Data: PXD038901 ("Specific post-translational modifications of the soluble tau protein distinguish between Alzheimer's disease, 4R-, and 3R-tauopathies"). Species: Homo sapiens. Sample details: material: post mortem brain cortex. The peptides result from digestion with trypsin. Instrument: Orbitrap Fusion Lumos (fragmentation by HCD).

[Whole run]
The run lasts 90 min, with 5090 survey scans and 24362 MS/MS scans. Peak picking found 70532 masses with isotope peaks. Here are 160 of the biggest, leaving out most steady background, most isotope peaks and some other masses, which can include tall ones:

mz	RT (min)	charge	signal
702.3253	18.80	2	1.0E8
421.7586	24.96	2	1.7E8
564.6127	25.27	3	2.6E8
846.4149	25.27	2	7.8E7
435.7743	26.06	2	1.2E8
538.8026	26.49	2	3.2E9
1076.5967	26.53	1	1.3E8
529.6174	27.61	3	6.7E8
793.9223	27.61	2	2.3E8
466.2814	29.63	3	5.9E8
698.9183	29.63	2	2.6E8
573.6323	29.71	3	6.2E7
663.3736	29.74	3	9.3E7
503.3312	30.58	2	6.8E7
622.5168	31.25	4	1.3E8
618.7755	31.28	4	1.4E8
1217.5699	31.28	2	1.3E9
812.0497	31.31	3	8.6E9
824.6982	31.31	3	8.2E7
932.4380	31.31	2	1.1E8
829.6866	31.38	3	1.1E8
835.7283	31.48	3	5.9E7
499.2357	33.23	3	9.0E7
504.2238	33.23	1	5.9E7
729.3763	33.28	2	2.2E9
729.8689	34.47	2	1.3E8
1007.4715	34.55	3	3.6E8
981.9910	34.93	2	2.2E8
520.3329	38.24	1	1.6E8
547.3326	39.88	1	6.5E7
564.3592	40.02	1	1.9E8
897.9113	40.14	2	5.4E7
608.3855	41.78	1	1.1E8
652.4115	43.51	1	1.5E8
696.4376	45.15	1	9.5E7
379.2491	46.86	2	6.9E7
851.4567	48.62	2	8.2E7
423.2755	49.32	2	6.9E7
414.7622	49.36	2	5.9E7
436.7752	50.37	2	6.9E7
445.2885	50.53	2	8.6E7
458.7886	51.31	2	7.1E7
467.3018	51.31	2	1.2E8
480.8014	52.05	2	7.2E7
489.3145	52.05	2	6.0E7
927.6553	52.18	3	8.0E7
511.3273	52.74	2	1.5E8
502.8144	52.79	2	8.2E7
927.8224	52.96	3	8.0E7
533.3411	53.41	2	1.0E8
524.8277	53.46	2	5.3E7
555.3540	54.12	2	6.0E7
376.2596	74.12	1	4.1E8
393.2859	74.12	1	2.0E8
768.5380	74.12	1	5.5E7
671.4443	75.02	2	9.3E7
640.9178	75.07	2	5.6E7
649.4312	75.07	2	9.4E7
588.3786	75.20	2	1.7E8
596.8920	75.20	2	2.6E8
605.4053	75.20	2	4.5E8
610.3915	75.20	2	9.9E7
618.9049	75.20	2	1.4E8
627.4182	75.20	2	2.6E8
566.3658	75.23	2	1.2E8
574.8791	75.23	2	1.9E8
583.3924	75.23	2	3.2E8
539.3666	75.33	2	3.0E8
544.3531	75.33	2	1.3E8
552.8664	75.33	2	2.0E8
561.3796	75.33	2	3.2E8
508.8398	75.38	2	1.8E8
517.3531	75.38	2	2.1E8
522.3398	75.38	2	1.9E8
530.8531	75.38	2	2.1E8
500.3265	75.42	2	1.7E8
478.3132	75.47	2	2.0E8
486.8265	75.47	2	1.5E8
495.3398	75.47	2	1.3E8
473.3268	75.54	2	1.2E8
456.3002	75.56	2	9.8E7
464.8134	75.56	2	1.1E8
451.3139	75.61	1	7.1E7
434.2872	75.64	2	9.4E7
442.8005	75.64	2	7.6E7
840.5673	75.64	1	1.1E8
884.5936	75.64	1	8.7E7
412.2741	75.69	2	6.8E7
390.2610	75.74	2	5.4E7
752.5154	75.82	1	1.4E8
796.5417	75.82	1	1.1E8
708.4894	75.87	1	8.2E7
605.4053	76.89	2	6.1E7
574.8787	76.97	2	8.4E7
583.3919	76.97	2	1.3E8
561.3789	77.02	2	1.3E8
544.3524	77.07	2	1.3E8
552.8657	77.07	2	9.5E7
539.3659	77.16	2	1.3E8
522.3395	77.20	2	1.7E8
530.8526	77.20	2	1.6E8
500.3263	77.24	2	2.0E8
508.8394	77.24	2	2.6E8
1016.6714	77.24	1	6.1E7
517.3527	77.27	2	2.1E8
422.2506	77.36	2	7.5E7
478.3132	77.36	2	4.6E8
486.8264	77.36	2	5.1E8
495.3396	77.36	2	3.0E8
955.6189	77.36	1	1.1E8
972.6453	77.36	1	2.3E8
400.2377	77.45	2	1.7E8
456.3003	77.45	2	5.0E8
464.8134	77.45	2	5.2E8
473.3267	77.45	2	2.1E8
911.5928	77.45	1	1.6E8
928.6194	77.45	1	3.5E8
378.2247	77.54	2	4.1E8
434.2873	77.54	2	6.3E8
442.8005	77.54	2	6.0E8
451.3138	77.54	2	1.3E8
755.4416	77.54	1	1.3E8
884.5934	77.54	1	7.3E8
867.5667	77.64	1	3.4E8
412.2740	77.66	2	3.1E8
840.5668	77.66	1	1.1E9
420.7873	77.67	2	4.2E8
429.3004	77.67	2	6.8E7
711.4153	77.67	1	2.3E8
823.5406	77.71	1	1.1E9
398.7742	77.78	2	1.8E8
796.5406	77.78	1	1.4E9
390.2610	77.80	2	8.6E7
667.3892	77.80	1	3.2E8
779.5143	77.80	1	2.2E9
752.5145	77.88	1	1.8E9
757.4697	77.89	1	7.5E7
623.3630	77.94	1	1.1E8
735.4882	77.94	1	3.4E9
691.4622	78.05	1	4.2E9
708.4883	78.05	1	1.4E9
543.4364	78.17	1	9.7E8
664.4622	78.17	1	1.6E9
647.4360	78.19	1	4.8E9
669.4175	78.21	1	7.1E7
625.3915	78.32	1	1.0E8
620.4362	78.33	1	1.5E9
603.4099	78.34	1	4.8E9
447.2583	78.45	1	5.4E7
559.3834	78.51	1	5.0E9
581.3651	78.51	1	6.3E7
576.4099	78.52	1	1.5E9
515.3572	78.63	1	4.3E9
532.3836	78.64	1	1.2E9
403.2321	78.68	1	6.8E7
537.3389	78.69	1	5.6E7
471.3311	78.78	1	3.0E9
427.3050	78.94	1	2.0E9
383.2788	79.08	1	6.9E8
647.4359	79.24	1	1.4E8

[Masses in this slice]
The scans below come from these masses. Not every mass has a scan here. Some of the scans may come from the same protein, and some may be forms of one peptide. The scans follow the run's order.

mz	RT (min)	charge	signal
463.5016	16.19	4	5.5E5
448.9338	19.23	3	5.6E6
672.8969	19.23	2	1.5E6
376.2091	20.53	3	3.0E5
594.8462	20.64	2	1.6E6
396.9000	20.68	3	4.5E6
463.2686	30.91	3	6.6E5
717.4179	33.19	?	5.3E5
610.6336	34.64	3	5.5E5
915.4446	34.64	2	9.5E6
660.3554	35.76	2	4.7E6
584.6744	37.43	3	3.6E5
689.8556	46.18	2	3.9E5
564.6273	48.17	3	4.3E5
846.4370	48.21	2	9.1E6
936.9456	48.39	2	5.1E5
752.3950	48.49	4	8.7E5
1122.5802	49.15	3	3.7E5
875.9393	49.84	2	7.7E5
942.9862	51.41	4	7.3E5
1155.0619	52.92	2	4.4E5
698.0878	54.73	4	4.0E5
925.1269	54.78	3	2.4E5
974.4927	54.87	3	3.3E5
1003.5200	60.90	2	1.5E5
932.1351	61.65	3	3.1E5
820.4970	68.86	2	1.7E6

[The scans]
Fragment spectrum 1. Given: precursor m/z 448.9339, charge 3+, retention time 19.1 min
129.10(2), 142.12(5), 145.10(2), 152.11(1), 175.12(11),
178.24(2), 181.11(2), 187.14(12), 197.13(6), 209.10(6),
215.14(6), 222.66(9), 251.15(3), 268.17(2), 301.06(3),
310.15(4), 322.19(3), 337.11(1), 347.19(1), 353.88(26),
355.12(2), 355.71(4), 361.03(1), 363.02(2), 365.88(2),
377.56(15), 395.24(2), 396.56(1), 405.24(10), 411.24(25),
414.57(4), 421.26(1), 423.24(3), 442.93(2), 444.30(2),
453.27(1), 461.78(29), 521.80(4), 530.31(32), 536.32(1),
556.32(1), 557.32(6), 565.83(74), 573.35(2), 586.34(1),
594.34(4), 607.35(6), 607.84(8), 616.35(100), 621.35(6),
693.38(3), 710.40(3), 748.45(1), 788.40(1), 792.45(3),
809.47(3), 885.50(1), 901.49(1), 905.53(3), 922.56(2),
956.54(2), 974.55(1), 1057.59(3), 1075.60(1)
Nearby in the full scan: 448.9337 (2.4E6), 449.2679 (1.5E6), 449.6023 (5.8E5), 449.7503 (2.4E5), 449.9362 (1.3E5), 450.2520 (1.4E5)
Assignments:
ion	m/z
y1 +R	175.12
y3 +LR	444.30
y3++	222.66
y4 +E	573.35
y5 +H	710.40
y5++	355.71
y6 +V	809.47
y6++	405.24
y7 +L	922.56
y7++	461.78
y8++ +H	530.31
y8+++	353.88
y9++ +A	565.83
y9+++	377.56
y10++ +T	616.35
y10+++	411.24
b2 +IT	215.14
b4 +AH	423.24
b5 +L	536.32
b8 +VHE	901.49
y4-NH3	556.32
y5-NH3	693.38
y5-NH3++	347.19
y6-NH3	792.45
y7-NH3	905.53
y7-NH3++	453.27
y8-NH3++	521.80
y9-NH3++	557.32
y10-H2O++	607.35
y10-NH3++	607.84
b2-H2O	197.13
b3-H2O	268.17
a2	187.14
a4	395.24
prec-H2O+++	442.93
internal AH-CO	181.11
internal AH	209.10
internal HL	251.15
internal TAH	310.15
internal AHL	322.19
internal AHLV	421.26
Peptide: ITAHLVHELRR 99%

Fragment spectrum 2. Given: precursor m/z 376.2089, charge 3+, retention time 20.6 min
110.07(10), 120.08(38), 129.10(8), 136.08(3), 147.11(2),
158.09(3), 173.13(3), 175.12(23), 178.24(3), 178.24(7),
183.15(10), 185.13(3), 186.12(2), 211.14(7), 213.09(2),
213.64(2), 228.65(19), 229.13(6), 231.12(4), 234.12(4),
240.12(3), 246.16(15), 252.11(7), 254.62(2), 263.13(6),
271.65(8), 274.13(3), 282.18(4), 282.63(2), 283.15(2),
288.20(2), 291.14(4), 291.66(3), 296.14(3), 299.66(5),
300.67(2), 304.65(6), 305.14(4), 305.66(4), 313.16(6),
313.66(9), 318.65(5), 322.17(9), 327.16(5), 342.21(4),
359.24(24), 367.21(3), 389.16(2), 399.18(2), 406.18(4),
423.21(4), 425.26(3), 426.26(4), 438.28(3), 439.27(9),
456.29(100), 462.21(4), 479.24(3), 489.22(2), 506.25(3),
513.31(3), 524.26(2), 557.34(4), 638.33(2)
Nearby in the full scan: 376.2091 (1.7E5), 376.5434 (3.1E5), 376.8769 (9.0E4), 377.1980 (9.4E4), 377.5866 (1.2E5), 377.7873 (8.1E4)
Assignments:
ion	m/z
y1 +R	175.12
y2 +A	246.16
y3 +L	359.24
y4 +P	456.29
y4++	228.65
y5 +T	557.34
b3 +(+43.01)-KHN	423.21
y1-NH3	158.09
y2-NH3	229.13
y3-NH3	342.21
y4-H2O	438.28
y4-NH3	439.27
b3-NH3	406.18
b5-H2O++	327.16
internal PL-CO	183.15
internal LA	185.13
internal PL	211.14
internal HN	252.11
internal PLA	282.18
internal HNF	399.18
immonium H	110.07
immonium F	120.08
Peptide: (+43.01)-KHNFTPLAR 40% or K(+43.01)HNFTPLAR 10%
Positional isomers that this scan does not fully resolve.

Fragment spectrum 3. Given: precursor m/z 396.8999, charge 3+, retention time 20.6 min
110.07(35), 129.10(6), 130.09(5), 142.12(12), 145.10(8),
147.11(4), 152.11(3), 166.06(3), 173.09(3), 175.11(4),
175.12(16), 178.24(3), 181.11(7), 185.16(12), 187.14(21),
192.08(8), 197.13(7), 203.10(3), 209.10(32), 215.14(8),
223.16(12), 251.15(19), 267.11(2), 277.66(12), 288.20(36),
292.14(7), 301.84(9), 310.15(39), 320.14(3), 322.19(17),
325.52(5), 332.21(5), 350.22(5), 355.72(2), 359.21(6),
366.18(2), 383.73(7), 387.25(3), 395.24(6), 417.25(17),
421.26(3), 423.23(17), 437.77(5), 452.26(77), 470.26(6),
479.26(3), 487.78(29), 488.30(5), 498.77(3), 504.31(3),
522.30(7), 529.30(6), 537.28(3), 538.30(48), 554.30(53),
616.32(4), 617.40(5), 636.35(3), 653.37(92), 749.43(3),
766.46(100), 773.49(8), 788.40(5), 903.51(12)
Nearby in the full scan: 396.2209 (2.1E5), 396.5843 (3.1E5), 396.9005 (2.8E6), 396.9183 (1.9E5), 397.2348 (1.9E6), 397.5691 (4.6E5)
Compared with scan 1, this peptide measures about 156.10 Da lighter. Shared peaks include that scan's b2, b4 and y1. Moved by the same mass, divided by the ion's charge: scan 1's y3 to 288.20 (y2 here), y4 to 417.25 (y3 here), y5 to 554.30 (y4 here), y5++ to 277.66 (y4++ here), y6 to 653.37 (y5 here).
Assignments:
ion	m/z
y1 +R	175.12
y2 +L	288.20
y3 +E	417.25
y4 +H	554.30
y4++	277.66
y5 +V	653.37
y6 +L	766.46
y6++	383.73
y7 +H	903.51
y7++	452.26
y7+++	301.84
y8++ +A	487.78
y8+++	325.52
y9++ +T	538.30
y9+++	359.21
b2 +IT	215.14
b4 +AH	423.23
y4-NH3	537.28
y5-NH3	636.35
y6-NH3	749.43
y8-NH3++	479.26
y9-H2O++	529.30
b2-H2O	197.13
a2	187.14
a4	395.24
internal TA-CO	145.10
internal TA	173.09
internal AH-CO	181.11
internal AH	209.10
internal HL-CO	223.16
internal HL	251.15
internal HE	267.11
internal TAH-H2O	292.14
internal TAH	310.15
internal AHL	322.19
internal HLV	350.22
internal VHE	366.18
internal AHLV	421.26
immonium H	110.07
Peptide: ITAHLVHELR 99%

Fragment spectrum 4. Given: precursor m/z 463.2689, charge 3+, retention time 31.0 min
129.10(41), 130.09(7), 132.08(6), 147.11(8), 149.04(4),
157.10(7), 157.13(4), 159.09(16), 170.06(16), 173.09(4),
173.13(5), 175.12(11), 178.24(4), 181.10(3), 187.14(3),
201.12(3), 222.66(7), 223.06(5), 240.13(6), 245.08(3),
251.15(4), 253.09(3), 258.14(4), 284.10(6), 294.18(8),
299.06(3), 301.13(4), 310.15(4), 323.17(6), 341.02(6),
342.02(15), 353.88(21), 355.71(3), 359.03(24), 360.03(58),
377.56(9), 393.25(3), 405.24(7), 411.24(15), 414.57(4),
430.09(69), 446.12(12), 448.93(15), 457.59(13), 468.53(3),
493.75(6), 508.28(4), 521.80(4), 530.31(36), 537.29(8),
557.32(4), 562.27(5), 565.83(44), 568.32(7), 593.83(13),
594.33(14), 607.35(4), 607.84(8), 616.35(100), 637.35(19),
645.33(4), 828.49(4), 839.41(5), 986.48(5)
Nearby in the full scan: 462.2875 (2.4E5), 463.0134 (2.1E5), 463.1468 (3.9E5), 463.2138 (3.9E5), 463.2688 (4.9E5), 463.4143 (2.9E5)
Compared with scan 1, the neutral mass is about 43.01 Da heavier. Shared peaks include scan 1's y5++, y6++, y8++, y8+++, y9++, y9+++, y10++ and y10+++. Moved by the same mass: scan 1's b2 to 258.14.
Assignments:
ion	m/z
y1 +R	175.12
y3++ +LR	222.66
y5++ +HE	355.71
y6++ +V	405.24
y8++ +HL	530.31
y8+++	353.88
y9++ +A	565.83
y9+++	377.56
y10++ +T	616.35
y10+++	411.24
b1 +(+43.01)-I	157.10
b2 +T	258.14
b10++	607.35
y8-NH3++	521.80
y9-NH3++	557.32
y10-NH3++	607.84
b2-H2O	240.13
a1	129.10
prec-NH3+++	457.59
internal TAH	310.15
Peptide: (+43.01)-ITAHLVHELRR 85%

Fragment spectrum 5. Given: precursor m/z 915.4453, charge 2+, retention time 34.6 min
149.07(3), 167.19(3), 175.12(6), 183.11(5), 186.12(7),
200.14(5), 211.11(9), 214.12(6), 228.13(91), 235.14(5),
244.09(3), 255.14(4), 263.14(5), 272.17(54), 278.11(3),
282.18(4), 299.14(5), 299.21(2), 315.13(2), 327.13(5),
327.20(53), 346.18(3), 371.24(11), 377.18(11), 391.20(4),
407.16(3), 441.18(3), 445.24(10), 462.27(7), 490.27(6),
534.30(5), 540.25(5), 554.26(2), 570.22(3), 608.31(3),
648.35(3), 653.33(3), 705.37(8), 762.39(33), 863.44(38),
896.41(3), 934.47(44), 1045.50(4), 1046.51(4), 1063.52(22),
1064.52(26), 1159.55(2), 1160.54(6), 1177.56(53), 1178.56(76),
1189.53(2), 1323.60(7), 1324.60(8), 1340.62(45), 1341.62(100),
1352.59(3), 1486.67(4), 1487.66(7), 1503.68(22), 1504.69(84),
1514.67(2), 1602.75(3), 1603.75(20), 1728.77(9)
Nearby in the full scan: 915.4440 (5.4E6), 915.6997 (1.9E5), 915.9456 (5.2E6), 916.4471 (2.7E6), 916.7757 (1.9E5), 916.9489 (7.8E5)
Assignments:
ion	m/z
y1 +R	175.12
y2 +P	272.17
y3 +V	371.24
y4 +Y	534.30
y5 +N	648.35
y6 +G	705.37
y7 +G	762.39
y8 +T	863.44
y9 +A	934.47
y10 +E	1063.52
y11 +N	1177.56
y12 +Y	1340.62
y13 +Y	1503.68
y14 +V	1602.75
b2 +IN	228.13
b3 +V	327.20
b4 +Y	490.27
b5 +Y	653.33
b7 +NE	896.41
y2-NH3	255.14
y10-H2O	1045.50
y11-H2O	1159.55
y11-NH3	1160.54
y12-NH3	1323.60
y13-NH3	1486.67
b2-NH3	211.11
a2	200.14
a3	299.21
a4	462.27
internal NV-CO	186.12
internal NV	214.12
internal VY-CO	235.14
internal NE	244.09
internal VY	263.14
internal YN	278.11
internal YY-CO	299.14
internal NEA	315.13
internal YY	327.13
internal NVY	377.18
internal YNE	407.16
internal YYN	441.18
internal NVYY	540.25
internal YYNE	570.22
y10-H2O isotope	1046.51
y10 isotope	1064.52
y11 isotope	1178.56
y12-NH3 isotope	1324.60
Peptide: INVYYNEATGGNYVPR 99%

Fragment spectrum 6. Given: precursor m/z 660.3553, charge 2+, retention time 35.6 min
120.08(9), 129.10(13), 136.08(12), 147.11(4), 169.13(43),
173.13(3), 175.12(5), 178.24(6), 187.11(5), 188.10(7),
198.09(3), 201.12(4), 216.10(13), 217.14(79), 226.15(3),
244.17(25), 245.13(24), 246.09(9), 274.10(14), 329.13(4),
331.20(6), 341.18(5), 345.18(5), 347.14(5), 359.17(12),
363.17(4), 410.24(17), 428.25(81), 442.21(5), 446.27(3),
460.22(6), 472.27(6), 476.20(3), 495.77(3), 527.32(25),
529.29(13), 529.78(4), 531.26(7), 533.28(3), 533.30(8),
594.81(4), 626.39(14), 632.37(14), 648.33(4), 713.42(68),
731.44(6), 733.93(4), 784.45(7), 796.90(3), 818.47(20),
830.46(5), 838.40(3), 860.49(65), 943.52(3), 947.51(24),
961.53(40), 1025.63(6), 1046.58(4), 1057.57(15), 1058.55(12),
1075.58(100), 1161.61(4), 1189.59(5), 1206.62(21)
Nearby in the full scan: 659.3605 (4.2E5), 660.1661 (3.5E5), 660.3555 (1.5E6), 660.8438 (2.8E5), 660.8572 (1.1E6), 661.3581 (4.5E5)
Assignments:
ion	m/z
y1 +K	147.11
y2 +P	244.17
y3 +S	331.20
y4 +P	428.25
y5 +V	527.32
y6 +V	626.39
y7 +S	713.42
y8 +F	860.49
y9 +T	961.53
y10 +N	1075.58
y11 +M	1206.62
b2 +IM	245.13
b3 +N	359.17
b4 +T	460.22
y1-H2O	129.10
y2-H2O	226.15
y4-H2O	410.24
y9-H2O	943.52
y9-H2O++	472.27
y10-H2O	1057.57
y10-H2O++	529.29
y10-NH3++	529.78
y11-NH3	1189.59
y11-H2O++	594.81
b4-H2O	442.21
a2	217.14
internal SV	187.11
internal NT-CO	188.10
internal NT-H2O	198.09
internal NT	216.10
internal MN	246.09
internal MNT-H2O	329.13
internal MNT	347.14
internal NTF	363.17
immonium F	120.08
Peptide: IMNTFSVVPSPK 99%

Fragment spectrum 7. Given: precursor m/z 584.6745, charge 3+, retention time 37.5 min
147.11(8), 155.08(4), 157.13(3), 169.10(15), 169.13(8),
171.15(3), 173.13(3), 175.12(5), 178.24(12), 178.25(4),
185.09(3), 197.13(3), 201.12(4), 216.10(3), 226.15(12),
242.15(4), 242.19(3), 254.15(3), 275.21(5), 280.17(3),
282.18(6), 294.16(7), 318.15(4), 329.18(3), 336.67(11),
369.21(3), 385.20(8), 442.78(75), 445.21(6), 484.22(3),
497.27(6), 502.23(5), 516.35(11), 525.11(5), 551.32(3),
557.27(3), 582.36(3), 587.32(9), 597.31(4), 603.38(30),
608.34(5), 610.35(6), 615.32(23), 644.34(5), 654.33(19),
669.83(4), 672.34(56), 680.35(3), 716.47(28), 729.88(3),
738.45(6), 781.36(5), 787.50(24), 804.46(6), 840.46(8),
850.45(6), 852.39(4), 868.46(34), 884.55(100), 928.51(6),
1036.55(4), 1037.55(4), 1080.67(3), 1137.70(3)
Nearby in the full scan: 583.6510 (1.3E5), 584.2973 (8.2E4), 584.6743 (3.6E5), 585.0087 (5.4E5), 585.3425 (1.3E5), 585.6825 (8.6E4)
Assignments:
ion	m/z
y1 +K	147.11
y2 +K	275.21
y5 +GAL	516.35
y6 +S	603.38
y7 +I	716.47
y8 +A	787.50
y9 +P	884.55
y9++	442.78
y11 +PV	1080.67
y12 +G	1137.70
b2 +PS	185.09
b4 +IM(+15.99)	445.21
b5 +G	502.23
b6 +I	615.32
b7 +G	672.34
b9 +PV	868.46
b11 +PA	1036.55
b3-H2O	280.17
b5-H2O	484.22
b6-CH4SO	551.32
b6-H2O	597.31
b7-CH4SO	608.34
b7-H2O	654.33
b9-CH4SO	804.46
b9-H2O	850.45
a6	587.32
a7	644.34
a9	840.46
internal GP	155.08
internal PA	169.10
internal PV-CO	169.13
internal SI-CO	173.13
internal PV	197.13
internal SI	201.12
internal SGA	216.10
internal GAL	242.15
internal LK	242.19
internal GPV	254.15
internal PAI	282.18
internal IM(+15.99)G	318.15
internal AISG	329.18
internal PAIS	369.21
internal PAISGA	497.27
b11 isotope	1037.55
Peptide: PSIM(+15.99)GIGPVPAISGALKK 99%

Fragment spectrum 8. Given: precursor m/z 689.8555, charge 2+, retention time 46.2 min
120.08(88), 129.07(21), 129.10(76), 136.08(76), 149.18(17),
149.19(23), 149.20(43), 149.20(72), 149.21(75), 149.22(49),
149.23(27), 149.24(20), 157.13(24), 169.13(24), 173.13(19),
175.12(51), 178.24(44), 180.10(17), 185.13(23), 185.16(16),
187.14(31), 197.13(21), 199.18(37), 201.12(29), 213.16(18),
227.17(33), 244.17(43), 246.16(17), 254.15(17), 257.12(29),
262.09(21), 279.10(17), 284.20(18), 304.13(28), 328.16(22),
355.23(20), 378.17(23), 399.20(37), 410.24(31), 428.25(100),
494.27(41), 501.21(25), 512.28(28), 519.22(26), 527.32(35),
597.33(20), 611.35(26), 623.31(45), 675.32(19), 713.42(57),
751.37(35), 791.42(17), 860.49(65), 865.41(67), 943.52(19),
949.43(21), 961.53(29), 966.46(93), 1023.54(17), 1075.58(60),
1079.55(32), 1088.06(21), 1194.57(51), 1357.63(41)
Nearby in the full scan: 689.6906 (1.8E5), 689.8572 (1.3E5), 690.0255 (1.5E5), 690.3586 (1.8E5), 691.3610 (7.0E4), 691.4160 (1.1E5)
Against scan 6, the neutral mass is about 59.00 Da heavier. Shared peaks include scan 6's y2, y4, y5, y7, y8, y9 and y10. Shifted by that mass: that scan's b2 to 304.13, b4 to 519.22.
Assignments:
ion	m/z
y2 +PK	244.17
y4 +PS	428.25
y5 +V	527.32
y7 +SV	713.42
y8 +F	860.49
y9 +T	961.53
y10 +N	1075.58
b2 +(+43.01)-IM(+15.99)	304.13
b4 +NT	519.22
y4-H2O	410.24
y9-H2O	943.52
b4-H2O	501.21
a1	129.10
immonium F	120.08
Peptide: (+43.01)-IM(+15.99)NTFSVVPSPK 85%

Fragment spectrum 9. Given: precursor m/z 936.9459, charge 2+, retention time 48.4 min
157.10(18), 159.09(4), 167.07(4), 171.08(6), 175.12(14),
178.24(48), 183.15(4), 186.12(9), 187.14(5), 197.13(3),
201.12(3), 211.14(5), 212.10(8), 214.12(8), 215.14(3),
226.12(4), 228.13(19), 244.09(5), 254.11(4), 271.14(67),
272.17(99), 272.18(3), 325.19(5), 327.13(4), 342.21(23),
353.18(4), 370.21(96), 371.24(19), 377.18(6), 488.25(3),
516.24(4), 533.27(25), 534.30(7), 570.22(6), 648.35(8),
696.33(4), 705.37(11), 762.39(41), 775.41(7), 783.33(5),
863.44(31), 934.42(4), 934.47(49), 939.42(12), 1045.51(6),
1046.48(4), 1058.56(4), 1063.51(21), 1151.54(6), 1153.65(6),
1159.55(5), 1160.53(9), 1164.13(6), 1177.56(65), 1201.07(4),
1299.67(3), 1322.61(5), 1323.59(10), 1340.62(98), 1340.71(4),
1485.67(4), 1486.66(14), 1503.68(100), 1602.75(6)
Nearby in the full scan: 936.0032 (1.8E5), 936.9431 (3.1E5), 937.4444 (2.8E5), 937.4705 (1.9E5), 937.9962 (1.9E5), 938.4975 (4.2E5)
Relative to scan 5, this peptide measures about 43.00 Da heavier. Shared peaks include scan 5's y7, y8, y9, y10, y11, y12, y13 and y14. Moved by the same mass: that scan's b2 to 271.14, b3 to 370.21, b4 to 533.27, b5 to 696.33, b7 to 939.42.
Assignments:
ion	m/z
y1 +R	175.12
y2 +P	272.17
y3 +V	371.24
y4 +Y	534.30
y5 +N	648.35
y6 +G	705.37
y7 +G	762.39
y8 +T	863.44
y9 +A	934.47
y10 +E	1063.51
y11 +N	1177.56
y12 +Y	1340.62
y13 +Y	1503.68
y14 +V	1602.75
b1 +(+43.01)-I	157.10
b2 +N	271.14
b3 +V	370.21
b4 +Y	533.27
b5 +Y	696.33
b7 +NE	939.42
y10-H2O	1045.51
y10-NH3	1046.48
y11-H2O	1159.55
y11-NH3	1160.53
y12-H2O	1322.61
y12-NH3	1323.59
y13-H2O	1485.67
y13-NH3	1486.66
b2-NH3	254.11
b3-NH3	353.18
b4-NH3	516.24
a3	342.21
internal NV-CO	186.12
internal VP	197.13
internal NV	214.12
internal NE	244.09
internal YY	327.13
internal NVY	377.18
internal YYNE	570.22
Peptide: (+43.01)-INVYYNEATGGNYVPR 85%

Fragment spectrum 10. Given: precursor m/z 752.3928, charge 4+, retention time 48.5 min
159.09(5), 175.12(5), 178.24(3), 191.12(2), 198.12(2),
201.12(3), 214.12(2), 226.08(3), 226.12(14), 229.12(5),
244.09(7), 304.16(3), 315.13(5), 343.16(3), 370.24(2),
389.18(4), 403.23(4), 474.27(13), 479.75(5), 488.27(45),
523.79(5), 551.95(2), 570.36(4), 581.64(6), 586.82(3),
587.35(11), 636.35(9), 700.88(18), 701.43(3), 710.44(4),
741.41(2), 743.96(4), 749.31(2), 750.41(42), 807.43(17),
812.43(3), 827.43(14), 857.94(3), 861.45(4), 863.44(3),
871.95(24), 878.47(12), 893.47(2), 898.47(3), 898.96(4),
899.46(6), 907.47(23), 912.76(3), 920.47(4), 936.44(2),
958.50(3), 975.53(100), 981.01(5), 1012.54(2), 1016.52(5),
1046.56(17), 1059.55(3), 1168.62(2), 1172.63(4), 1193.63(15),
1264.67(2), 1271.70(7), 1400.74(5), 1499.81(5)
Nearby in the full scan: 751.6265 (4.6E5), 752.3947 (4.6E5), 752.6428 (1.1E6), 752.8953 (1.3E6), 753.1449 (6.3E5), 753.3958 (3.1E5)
Assignments:
ion	m/z
y1 +R	175.12
y2 +E	304.16
y3 +V	403.23
y4 +A	474.27
y5 +L	587.35
y6 +Y	750.41
y7 +Q	878.47
y8 +P	975.53
y8++	488.27
y9 +A	1046.56
y9++	523.79
y10 +F	1193.63
y11 +A	1264.67
b4	370.24
b6 +SL	570.36
b10	1059.55
b11 +L	1172.63
b11++	586.82
b12 +V	1271.70
b12++	636.35
b13 +E	1400.74
b13++	700.88
b14 +V	1499.81
b15++ +N	807.43
b16++ +E	871.95
b16+++	581.64
b17++ +A	907.47
b18++ +F	981.01
b19++ +A	1016.52
y7-NH3	861.45
y8-NH3	958.50
y8-NH3++	479.75
b14-H2O++	741.41
b16-NH3++	863.44
b17-H2O++	898.47
b17-NH3++	898.96
internal PQ-CO	198.12
internal LS	201.12
internal VN	214.12
internal NE-H2O	226.08
internal PQ	226.12
internal DL	229.12
internal NE	244.09
internal NEA	315.13
internal EVN	343.16
internal PQY	389.18
b17-NH3++ isotope	899.46
Peptide: KAGLSLKDMDLVEVNEAFAPQYLAVER 99%

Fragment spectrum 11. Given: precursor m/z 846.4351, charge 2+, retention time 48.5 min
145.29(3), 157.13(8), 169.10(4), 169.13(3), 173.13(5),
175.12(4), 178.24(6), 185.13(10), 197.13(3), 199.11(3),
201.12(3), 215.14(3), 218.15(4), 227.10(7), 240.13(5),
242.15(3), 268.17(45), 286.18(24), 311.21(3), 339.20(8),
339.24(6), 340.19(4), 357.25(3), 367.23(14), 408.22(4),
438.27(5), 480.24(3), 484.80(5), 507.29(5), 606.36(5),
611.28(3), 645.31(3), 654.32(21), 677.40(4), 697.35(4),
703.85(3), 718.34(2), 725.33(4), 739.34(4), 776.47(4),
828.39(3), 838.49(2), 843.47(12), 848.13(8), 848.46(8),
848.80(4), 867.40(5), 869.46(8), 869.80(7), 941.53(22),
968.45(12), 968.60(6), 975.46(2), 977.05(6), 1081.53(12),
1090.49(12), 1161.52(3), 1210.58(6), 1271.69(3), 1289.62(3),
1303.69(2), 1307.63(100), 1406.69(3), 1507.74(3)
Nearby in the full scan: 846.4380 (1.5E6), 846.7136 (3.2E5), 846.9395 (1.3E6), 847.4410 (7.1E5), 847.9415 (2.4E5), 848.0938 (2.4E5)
Assignments:
ion	m/z
y2 +AK	218.15
y4 +FD	480.24
y5 +M	611.28
y6 +Q	739.34
y7 +Q	867.40
y8 +T	968.45
y9 +L	1081.53
y10 +E	1210.58
y11 +P	1307.63
y11++	654.32
y12 +V	1406.69
y12++	703.85
y13 +T	1507.74
b2 +AL	185.13
b3 +T	286.18
y2-NH3	201.12
y11-H2O	1289.62
y11-H2O++	645.31
b3-H2O	268.17
b4-H2O	367.23
a2	157.13
internal VP-CO	169.13
internal VP	197.13
internal PE-CO	199.11
internal LT	215.14
internal PE	227.10
internal PEL	340.19
internal PELTQQ	697.35
Peptide: ALTVPELTQQMFDAK 99%

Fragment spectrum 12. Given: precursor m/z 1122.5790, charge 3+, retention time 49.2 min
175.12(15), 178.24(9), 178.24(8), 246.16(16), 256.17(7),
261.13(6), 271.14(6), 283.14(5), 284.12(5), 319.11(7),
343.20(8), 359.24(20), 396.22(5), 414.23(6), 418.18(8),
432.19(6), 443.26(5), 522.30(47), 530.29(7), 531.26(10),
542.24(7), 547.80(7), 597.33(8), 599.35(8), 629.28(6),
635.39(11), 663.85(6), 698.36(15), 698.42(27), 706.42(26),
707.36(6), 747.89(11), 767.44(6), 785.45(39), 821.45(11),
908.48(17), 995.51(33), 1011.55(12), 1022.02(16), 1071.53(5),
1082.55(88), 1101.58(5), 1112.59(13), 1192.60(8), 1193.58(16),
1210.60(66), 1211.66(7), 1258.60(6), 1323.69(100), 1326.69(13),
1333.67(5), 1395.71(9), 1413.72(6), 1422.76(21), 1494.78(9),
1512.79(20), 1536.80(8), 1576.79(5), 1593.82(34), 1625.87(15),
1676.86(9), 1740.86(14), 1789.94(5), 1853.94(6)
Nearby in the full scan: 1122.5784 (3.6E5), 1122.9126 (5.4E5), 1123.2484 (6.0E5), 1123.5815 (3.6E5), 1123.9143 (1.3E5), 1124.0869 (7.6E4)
Assignments:
ion	m/z
y1 +R	175.12
y2 +A	246.16
y3 +L	359.24
y4 +Y	522.30
y5 +I	635.39
y6 +A	706.42
y7 +D	821.45
y8 +S	908.48
y9 +S	995.51
y10 +S	1082.55
y11 +Q	1210.60
y12 +L	1323.69
y13 +V	1422.76
y14 +N	1536.80
y15 +G	1593.82
y16 +M(+15.99)	1740.86
y17 +I	1853.94
b3 +AAL	256.17
b4 +S	343.20
b5 +A	414.23
b7 +GK	599.35
b8 +V	698.42
b9 +S	785.45
b11 +PE	1011.55
b12 +T	1112.59
b13 +V	1211.66
b14 +D	1326.69
b14++	663.85
b15 +S	1413.72
b15++	707.36
b16 +V	1512.79
b17 +I	1625.87
b21++	1022.02
y11-H2O	1192.60
y11-NH3	1193.58
y15-NH3	1576.79
y16-CH4SO	1676.86
y17-CH4SO	1789.94
b5-H2O	396.22
b9-H2O	767.44
b12-H2O++	547.80
b13-H2O++	597.33
b15-H2O	1395.71
b15-H2O++	698.36
b16-H2O	1494.78
b16-H2O++	747.89
internal IM(+15.99)	261.13
internal GNV	271.14
internal M(+15.99)GN	319.11
internal M(+15.99)GNV	418.18
internal IM(+15.99)GN	432.19
internal PETVD	542.24
internal PETVDS	629.28
Peptide: AALSAGKVSPETVDSVIM(+15.99)GNVLQSSSDAIYLAR 99%

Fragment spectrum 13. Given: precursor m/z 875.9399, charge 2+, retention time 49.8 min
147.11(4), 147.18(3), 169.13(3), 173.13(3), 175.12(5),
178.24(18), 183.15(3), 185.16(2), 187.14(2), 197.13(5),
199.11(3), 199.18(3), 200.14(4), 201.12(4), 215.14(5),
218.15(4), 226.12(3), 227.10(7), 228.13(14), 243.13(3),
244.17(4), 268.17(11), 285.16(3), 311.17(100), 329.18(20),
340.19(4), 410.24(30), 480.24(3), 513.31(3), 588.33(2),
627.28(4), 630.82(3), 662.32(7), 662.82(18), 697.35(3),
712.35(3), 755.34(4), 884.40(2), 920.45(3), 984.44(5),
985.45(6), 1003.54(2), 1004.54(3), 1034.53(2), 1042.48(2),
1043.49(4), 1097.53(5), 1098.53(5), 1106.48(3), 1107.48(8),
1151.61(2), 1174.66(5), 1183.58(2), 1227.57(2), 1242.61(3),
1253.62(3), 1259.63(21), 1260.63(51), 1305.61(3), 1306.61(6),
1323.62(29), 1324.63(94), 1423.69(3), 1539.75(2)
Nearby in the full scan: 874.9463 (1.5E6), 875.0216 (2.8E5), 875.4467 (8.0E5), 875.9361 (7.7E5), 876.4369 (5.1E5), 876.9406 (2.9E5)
Assignments:
ion	m/z
y1 +K	147.11
y2 +A	218.15
y4 +FD	480.24
y5 +M(+15.99)	627.28
y6 +Q	755.34
y8 +TQ	984.44
y9 +L	1097.53
y11 +PE	1323.62
y11++	662.32
b2 +(+43.01)-AL	228.13
b3 +T	329.18
y2-NH3	201.12
y8-CH4SO	920.45
y11-CH4SO	1259.63
y11-H2O	1305.61
b3-H2O	311.17
b4-H2O	410.24
b11-H2O	1253.62
a2	200.14
internal VP-CO	169.13
internal LT-CO	187.14
internal VP	197.13
internal PE-CO	199.11
internal LT	215.14
internal PE	227.10
internal EL	243.13
internal PEL	340.19
internal PELTQQ	697.35
y8 isotope	985.45
y9 isotope	1098.53
Peptide: (+43.01)-ALTVPELTQQM(+15.99)FDAK 85%

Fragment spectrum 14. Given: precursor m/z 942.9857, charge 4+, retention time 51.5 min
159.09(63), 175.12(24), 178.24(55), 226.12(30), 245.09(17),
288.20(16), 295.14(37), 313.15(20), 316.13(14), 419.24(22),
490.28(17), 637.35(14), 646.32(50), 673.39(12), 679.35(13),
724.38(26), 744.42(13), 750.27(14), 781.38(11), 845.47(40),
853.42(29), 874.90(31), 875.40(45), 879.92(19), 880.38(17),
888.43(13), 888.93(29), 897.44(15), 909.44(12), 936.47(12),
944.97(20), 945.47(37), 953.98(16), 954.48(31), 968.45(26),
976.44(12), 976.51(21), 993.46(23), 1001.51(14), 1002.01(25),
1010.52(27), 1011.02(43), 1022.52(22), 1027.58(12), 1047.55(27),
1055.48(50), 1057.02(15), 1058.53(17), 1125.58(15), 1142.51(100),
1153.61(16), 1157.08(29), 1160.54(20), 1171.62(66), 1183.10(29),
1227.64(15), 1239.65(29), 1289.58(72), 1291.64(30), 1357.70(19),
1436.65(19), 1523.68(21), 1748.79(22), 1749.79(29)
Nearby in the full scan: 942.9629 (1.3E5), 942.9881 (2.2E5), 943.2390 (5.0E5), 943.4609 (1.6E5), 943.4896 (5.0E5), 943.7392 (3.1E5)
Assignments:
ion	m/z
y6	673.39
y7 +A	744.42
y8 +T	845.47
y9 +M	976.51
y10 +A	1047.55
y12 +PM(+15.99)	1291.64
y12++	646.32
y19++	1057.02
y21++ +SL	1157.08
b10	1058.53
b11 +L	1171.62
b12 +W	1357.70
b12++	679.35
b21++	1183.10
b22++ +L	1239.65
y12-CH4SO	1227.64
b9-NH3	954.48
b11-H2O	1153.61
internal PM(+15.99)A	316.13
immonium W	159.09
Peptide: LGSDIKLEDSLWVSLTDQHVQLPM(+15.99)AMTAENLAVK 90%

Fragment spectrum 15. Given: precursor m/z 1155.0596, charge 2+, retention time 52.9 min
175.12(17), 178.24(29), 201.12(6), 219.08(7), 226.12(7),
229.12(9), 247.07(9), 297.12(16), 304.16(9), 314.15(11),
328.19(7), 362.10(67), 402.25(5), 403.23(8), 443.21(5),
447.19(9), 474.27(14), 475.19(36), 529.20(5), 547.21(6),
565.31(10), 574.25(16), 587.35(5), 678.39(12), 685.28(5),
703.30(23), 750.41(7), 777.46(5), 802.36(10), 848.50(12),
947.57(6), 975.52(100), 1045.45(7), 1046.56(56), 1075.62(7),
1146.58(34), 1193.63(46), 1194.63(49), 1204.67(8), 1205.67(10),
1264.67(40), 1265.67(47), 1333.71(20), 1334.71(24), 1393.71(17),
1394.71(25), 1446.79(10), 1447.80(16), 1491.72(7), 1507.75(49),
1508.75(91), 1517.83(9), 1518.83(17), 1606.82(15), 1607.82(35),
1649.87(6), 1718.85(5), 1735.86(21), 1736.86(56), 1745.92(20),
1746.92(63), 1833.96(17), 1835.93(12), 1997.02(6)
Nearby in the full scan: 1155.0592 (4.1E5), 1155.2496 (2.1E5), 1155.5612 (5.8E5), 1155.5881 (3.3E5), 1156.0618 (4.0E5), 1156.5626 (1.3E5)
Against scan 10, this peptide measures about 697.44 Da lighter. The peaks in common include that scan's y3, y4, y5, y6, y8, y9, y10 and y11. Shifted by that mass: scan 10's b11 to 475.19 (b4 here), b12 to 574.25 (b5 here), b13 to 703.30 (b6 here), b14 to 802.36 (b7 here).
Assignments:
ion	m/z
y1 +R	175.12
y2 +E	304.16
y3 +V	403.23
y4 +A	474.27
y5 +L	587.35
y6 +Y	750.41
y8 +PQ	975.52
y9 +A	1046.56
y10 +F	1193.63
y11 +A	1264.67
y12 +E	1393.71
y13 +N	1507.75
y14 +V	1606.82
y15 +E	1735.86
b2 +DM	247.07
b3 +D	362.10
b4 +L	475.19
b5 +V	574.25
b6 +E	703.30
b7 +V	802.36
b9 +NE	1045.45
y15-NH3	1718.85
b6-H2O	685.28
a2	219.08
a4	447.19
internal DL-CO	201.12
internal PQ	226.12
internal DL	229.12
internal DLV	328.19
y10 isotope	1194.63
y11 isotope	1265.67
y12 isotope	1394.71
Peptide: DMDLVEVNEAFAPQYLAVER 99%
Probable second peptide in the scan: QGQYSPMAIEEQVAVIYAGVR, 2+, precursor 1155.09. Ions: b3 314.15, y4 402.25, y5 565.31, y6 678.39, y7 777.46, y8 848.50, y9 947.57, y10 1075.62, y11 1204.67, y12 1333.71, y13 1446.79, y14 1517.83, y16 1745.92

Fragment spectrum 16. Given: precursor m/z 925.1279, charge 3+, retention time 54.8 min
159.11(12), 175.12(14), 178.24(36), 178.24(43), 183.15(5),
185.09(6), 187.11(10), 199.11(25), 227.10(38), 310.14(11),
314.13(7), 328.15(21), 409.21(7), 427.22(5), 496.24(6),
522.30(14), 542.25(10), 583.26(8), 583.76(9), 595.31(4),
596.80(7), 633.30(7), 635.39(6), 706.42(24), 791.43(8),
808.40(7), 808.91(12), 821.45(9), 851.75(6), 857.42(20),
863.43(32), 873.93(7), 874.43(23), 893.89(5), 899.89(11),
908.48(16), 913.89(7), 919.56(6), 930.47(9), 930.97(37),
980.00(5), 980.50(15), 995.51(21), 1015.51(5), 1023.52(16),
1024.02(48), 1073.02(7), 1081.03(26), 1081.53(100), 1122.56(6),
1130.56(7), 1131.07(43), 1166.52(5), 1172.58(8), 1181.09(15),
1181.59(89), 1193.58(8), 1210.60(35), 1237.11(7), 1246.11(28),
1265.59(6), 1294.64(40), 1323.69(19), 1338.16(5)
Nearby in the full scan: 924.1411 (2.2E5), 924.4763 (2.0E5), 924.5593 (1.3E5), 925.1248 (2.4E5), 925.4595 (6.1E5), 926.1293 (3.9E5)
Assignments: none made
Peptide: no peptide assigned

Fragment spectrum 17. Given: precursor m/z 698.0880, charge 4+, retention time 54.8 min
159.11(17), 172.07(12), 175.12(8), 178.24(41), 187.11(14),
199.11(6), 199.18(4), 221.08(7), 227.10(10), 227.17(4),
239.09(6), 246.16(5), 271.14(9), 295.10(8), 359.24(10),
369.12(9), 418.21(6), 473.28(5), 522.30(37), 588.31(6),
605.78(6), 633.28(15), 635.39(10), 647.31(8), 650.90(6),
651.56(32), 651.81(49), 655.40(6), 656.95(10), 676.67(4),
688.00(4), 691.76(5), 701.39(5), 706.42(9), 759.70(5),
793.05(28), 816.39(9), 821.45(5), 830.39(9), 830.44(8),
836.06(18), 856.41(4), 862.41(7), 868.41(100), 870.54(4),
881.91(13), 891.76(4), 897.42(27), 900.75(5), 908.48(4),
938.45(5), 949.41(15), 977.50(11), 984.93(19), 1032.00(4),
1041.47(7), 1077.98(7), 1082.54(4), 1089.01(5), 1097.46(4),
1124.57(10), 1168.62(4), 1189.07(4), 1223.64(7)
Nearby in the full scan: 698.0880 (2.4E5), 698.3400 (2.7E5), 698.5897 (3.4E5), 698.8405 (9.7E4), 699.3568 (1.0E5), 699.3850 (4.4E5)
Assignments: none made
Peptide: none found

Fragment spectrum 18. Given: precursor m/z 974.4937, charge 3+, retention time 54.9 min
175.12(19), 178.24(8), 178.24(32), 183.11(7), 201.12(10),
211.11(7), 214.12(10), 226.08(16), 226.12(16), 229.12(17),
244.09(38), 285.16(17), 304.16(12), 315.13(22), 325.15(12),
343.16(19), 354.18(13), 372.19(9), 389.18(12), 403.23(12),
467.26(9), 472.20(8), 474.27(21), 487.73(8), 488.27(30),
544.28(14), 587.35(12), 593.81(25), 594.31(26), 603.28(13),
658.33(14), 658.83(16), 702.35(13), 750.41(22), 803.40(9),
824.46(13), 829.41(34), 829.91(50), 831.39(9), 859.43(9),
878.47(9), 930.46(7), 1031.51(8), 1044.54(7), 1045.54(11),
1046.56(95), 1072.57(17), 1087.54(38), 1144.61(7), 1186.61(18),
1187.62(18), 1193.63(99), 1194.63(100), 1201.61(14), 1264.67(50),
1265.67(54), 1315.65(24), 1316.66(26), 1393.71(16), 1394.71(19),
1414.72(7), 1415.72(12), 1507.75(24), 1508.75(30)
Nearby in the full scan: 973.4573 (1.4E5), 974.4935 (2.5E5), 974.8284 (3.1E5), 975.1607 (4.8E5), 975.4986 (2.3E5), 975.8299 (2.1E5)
Against scan 10, the neutral mass is about 85.08 Da lighter. The peaks in common include that scan's y4, y5, y6, y7, y8++, y9, y10 and y11. Moved by the same mass, divided by the ion's charge: that scan's b4 to 285.16 (b3 here), b11 to 1087.54 (b10 here), b11++ to 544.28 (b10++ here), b12 to 1186.61 (b11 here), b12++ to 593.81 (b11++ here).
Assignments:
ion	m/z
y1 +R	175.12
y2 +E	304.16
y3 +V	403.23
y4 +A	474.27
y5 +L	587.35
y6 +Y	750.41
y7 +Q	878.47
y8++ +P	488.27
y9 +A	1046.56
y10 +F	1193.63
y11 +A	1264.67
y12 +E	1393.71
y13 +N	1507.75
b3 +(+43.01)-AGL	285.16
b4 +S	372.19
b8	859.43
b9++ +D	487.73
b10 +L	1087.54
b10++	544.28
b11 +V	1186.61
b11++	593.81
b12 +E	1315.65
b12++	658.33
b13 +V	1414.72
b15++ +NE	829.41
b4-H2O	354.18
b5-H2O	467.26
internal LS-H2O	183.11
internal LS	201.12
internal VN	214.12
internal NE-H2O	226.08
internal PQ	226.12
internal DL	229.12
internal NE	244.09
internal NEA	315.13
internal EVN-H2O	325.15
internal EVN	343.16
internal PQY	389.18
internal EVNE	472.20
b11++ isotope	594.31
b12++ isotope	658.83
b15++ isotope	829.91
b11 isotope	1187.62
y10 isotope	1194.63
y11 isotope	1265.67
b12 isotope	1316.66
y12 isotope	1394.71
b13 isotope	1415.72
y13 isotope	1508.75
Peptide: (+43.01)-AGLSLKDMDLVEVNEAFAPQYLAVER 65%

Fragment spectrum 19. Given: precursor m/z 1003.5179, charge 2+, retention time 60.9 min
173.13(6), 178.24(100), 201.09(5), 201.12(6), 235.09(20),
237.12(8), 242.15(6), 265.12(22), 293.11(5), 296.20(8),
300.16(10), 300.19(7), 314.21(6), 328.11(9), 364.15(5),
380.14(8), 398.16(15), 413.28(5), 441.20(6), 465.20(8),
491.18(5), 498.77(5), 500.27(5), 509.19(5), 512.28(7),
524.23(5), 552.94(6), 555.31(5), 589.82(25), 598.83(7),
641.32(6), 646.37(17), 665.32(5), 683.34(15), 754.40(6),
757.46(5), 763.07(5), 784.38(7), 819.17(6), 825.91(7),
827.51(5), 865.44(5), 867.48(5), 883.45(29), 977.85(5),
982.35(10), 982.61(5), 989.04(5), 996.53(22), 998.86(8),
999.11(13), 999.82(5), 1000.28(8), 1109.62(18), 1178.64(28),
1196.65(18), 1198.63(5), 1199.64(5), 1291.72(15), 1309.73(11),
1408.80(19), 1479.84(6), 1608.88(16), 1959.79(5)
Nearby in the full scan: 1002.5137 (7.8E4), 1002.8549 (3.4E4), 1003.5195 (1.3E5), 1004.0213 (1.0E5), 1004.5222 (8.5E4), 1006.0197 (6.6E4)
Assignments:
ion	m/z
y2 +TD	235.09
y3 +Y	398.16
b7	683.34
b8 +T	784.38
b9 +V	883.45
b10 +L	996.53
b10++	498.77
b11 +L	1109.62
b11++	555.31
b12 +S	1196.65
b12++	598.83
b13 +I	1309.73
b14 +V	1408.80
b15 +A	1479.84
b16 +E	1608.88
y3-H2O	380.14
y4-H2O	509.19
b7-H2O	665.32
b9-H2O	865.44
b12-H2O	1178.64
b12-H2O++	589.82
b13-H2O	1291.72
b13-H2O++	646.37
internal TV-CO	173.13
internal AE	201.09
internal TV	201.12
internal YT-CO	237.12
internal YT	265.12
internal EY	293.11
internal ITV-H2O	296.20
internal VAE	300.16
internal SIV	300.19
internal ITV	314.21
internal PDD	328.11
internal AEY	364.15
internal VLLS	413.28
internal PDDI	441.20
internal AEYT	465.20
internal PDDITV	641.32
Peptide: GGKPDDITVLLSIVAEYTD 99%

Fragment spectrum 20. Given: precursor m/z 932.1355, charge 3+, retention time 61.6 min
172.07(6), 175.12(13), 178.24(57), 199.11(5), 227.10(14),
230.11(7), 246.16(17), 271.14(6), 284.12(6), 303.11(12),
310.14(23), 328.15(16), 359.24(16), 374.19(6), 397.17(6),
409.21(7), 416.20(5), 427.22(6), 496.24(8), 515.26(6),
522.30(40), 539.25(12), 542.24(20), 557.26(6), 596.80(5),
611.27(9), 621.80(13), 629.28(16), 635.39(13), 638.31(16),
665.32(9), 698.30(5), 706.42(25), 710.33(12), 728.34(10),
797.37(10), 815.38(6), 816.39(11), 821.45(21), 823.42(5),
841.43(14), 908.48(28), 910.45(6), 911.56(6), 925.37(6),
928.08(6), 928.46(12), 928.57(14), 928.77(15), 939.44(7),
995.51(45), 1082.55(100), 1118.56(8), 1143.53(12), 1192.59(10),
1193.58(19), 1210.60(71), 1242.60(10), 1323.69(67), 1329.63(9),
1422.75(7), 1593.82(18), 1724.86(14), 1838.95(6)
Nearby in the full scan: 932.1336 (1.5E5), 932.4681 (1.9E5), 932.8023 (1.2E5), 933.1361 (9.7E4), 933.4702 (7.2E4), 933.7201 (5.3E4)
Against scan 12, the neutral mass is about 571.33 Da lighter. The peaks in common include scan 12's y7, y8, y9, y10, y11, y12, y13 and y15.
Assignments:
ion	m/z
y1 +R	175.12
y2 +A	246.16
y3 +L	359.24
y4 +Y	522.30
y5 +I	635.39
y6 +A	706.42
y7 +D	821.45
y8 +S	908.48
y9 +S	995.51
y10 +S	1082.55
y11 +Q	1210.60
y12 +L	1323.69
y13 +V	1422.75
y15 +GN	1593.82
y16 +M	1724.86
y23+++	823.42
b2 +(+43.01)-VS	230.11
b5 +PET	557.26
y11-H2O	1192.59
y11-NH3	1193.58
y11-H2O++	596.80
b5-H2O	539.25
b6-H2O	638.31
b9-H2O	939.44
internal GN	172.07
internal PE-CO	199.11
internal PE	227.10
internal GNV	271.14
internal MGN	303.11
internal PET-H2O	310.14
internal PET	328.15
internal IMGN	416.20
internal PETV	427.22
internal PETVD	542.24
internal PETVDS	629.28
Peptide: (+43.01)-VSPETVDSVIMGNVLQSSSDAIYLAR 60%

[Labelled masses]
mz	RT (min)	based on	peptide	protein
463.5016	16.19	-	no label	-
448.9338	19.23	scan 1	ITAHLVHELRR	ACAA2
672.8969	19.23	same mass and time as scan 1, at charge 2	ITAHLVHELRR	ACAA2
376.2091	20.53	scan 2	(+43.01)-KHNFTPLAR (only a guess)	ACAA2, if the peptide is right
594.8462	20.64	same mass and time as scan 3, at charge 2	ITAHLVHELR	ACAA2
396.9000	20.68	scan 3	ITAHLVHELR	ACAA2
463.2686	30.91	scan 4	(+43.01)-ITAHLVHELRR	ACAA2
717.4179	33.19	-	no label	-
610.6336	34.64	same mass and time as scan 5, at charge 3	INVYYNEATGGNYVPR	TUBB4A
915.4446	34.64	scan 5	INVYYNEATGGNYVPR	TUBB4A
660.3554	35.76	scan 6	IMNTFSVVPSPK	TUBB4A (or a close relative)
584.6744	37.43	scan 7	PSIM(+15.99)GIGPVPAISGALKK	ACAA2
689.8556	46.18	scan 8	(+43.01)-IM(+15.99)NTFSVVPSPK	TUBB4A (or a close relative)
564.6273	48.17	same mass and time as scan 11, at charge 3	ALTVPELTQQMFDAK	TUBB4A (or a close relative)
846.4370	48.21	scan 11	ALTVPELTQQMFDAK	TUBB4A (or a close relative)
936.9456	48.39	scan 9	(+43.01)-INVYYNEATGGNYVPR	TUBB4A
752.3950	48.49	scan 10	KAGLSLKDMDLVEVNEAFAPQYLAVER	ACAA2
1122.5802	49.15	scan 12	AALSAGKVSPETVDSVIM(+15.99)GNVLQSSSDAIYLAR	ACAA2
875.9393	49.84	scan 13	(+43.01)-ALTVPELTQQM(+15.99)FDAK	TUBB4A (or a close relative)
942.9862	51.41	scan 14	LGSDIKLEDSLWVSLTDQHVQLPM(+15.99)AMTAENLAVK	ACAA2
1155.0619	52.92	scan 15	DMDLVEVNEAFAPQYLAVER	ACAA2
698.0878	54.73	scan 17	no label	-
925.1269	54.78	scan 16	no label	-
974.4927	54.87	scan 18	(+43.01)-AGLSLKDMDLVEVNEAFAPQYLAVER (uncertain)	ACAA2, if the peptide is right
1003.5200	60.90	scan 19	GGKPDDITVLLSIVAEYTD	PPTC7
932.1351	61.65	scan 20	(+43.01)-VSPETVDSVIMGNVLQSSSDAIYLAR (uncertain)	ACAA2, if the peptide is right
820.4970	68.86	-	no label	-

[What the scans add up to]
- Scans 1, 3, 4, 7, 10, 12, 14 and 15: 7 peptides of 3-ketoacyl-CoA thiolase, mitochondrial (ACAA2, P42765). These scans cover residues 39-71, 138-171, 289-332 and 361-371 of its 397 residues. Scans 2, 18 and 20 may belong here too.
- Scans 5, 6, 8, 9, 11 and 13: 3 peptides of Tubulin beta-4A chain (TUBB4A, P04350). These scans cover residues 47-62, 163-174 and 283-297 of its 444 residues. 2 of the peptides could also come from a close relative.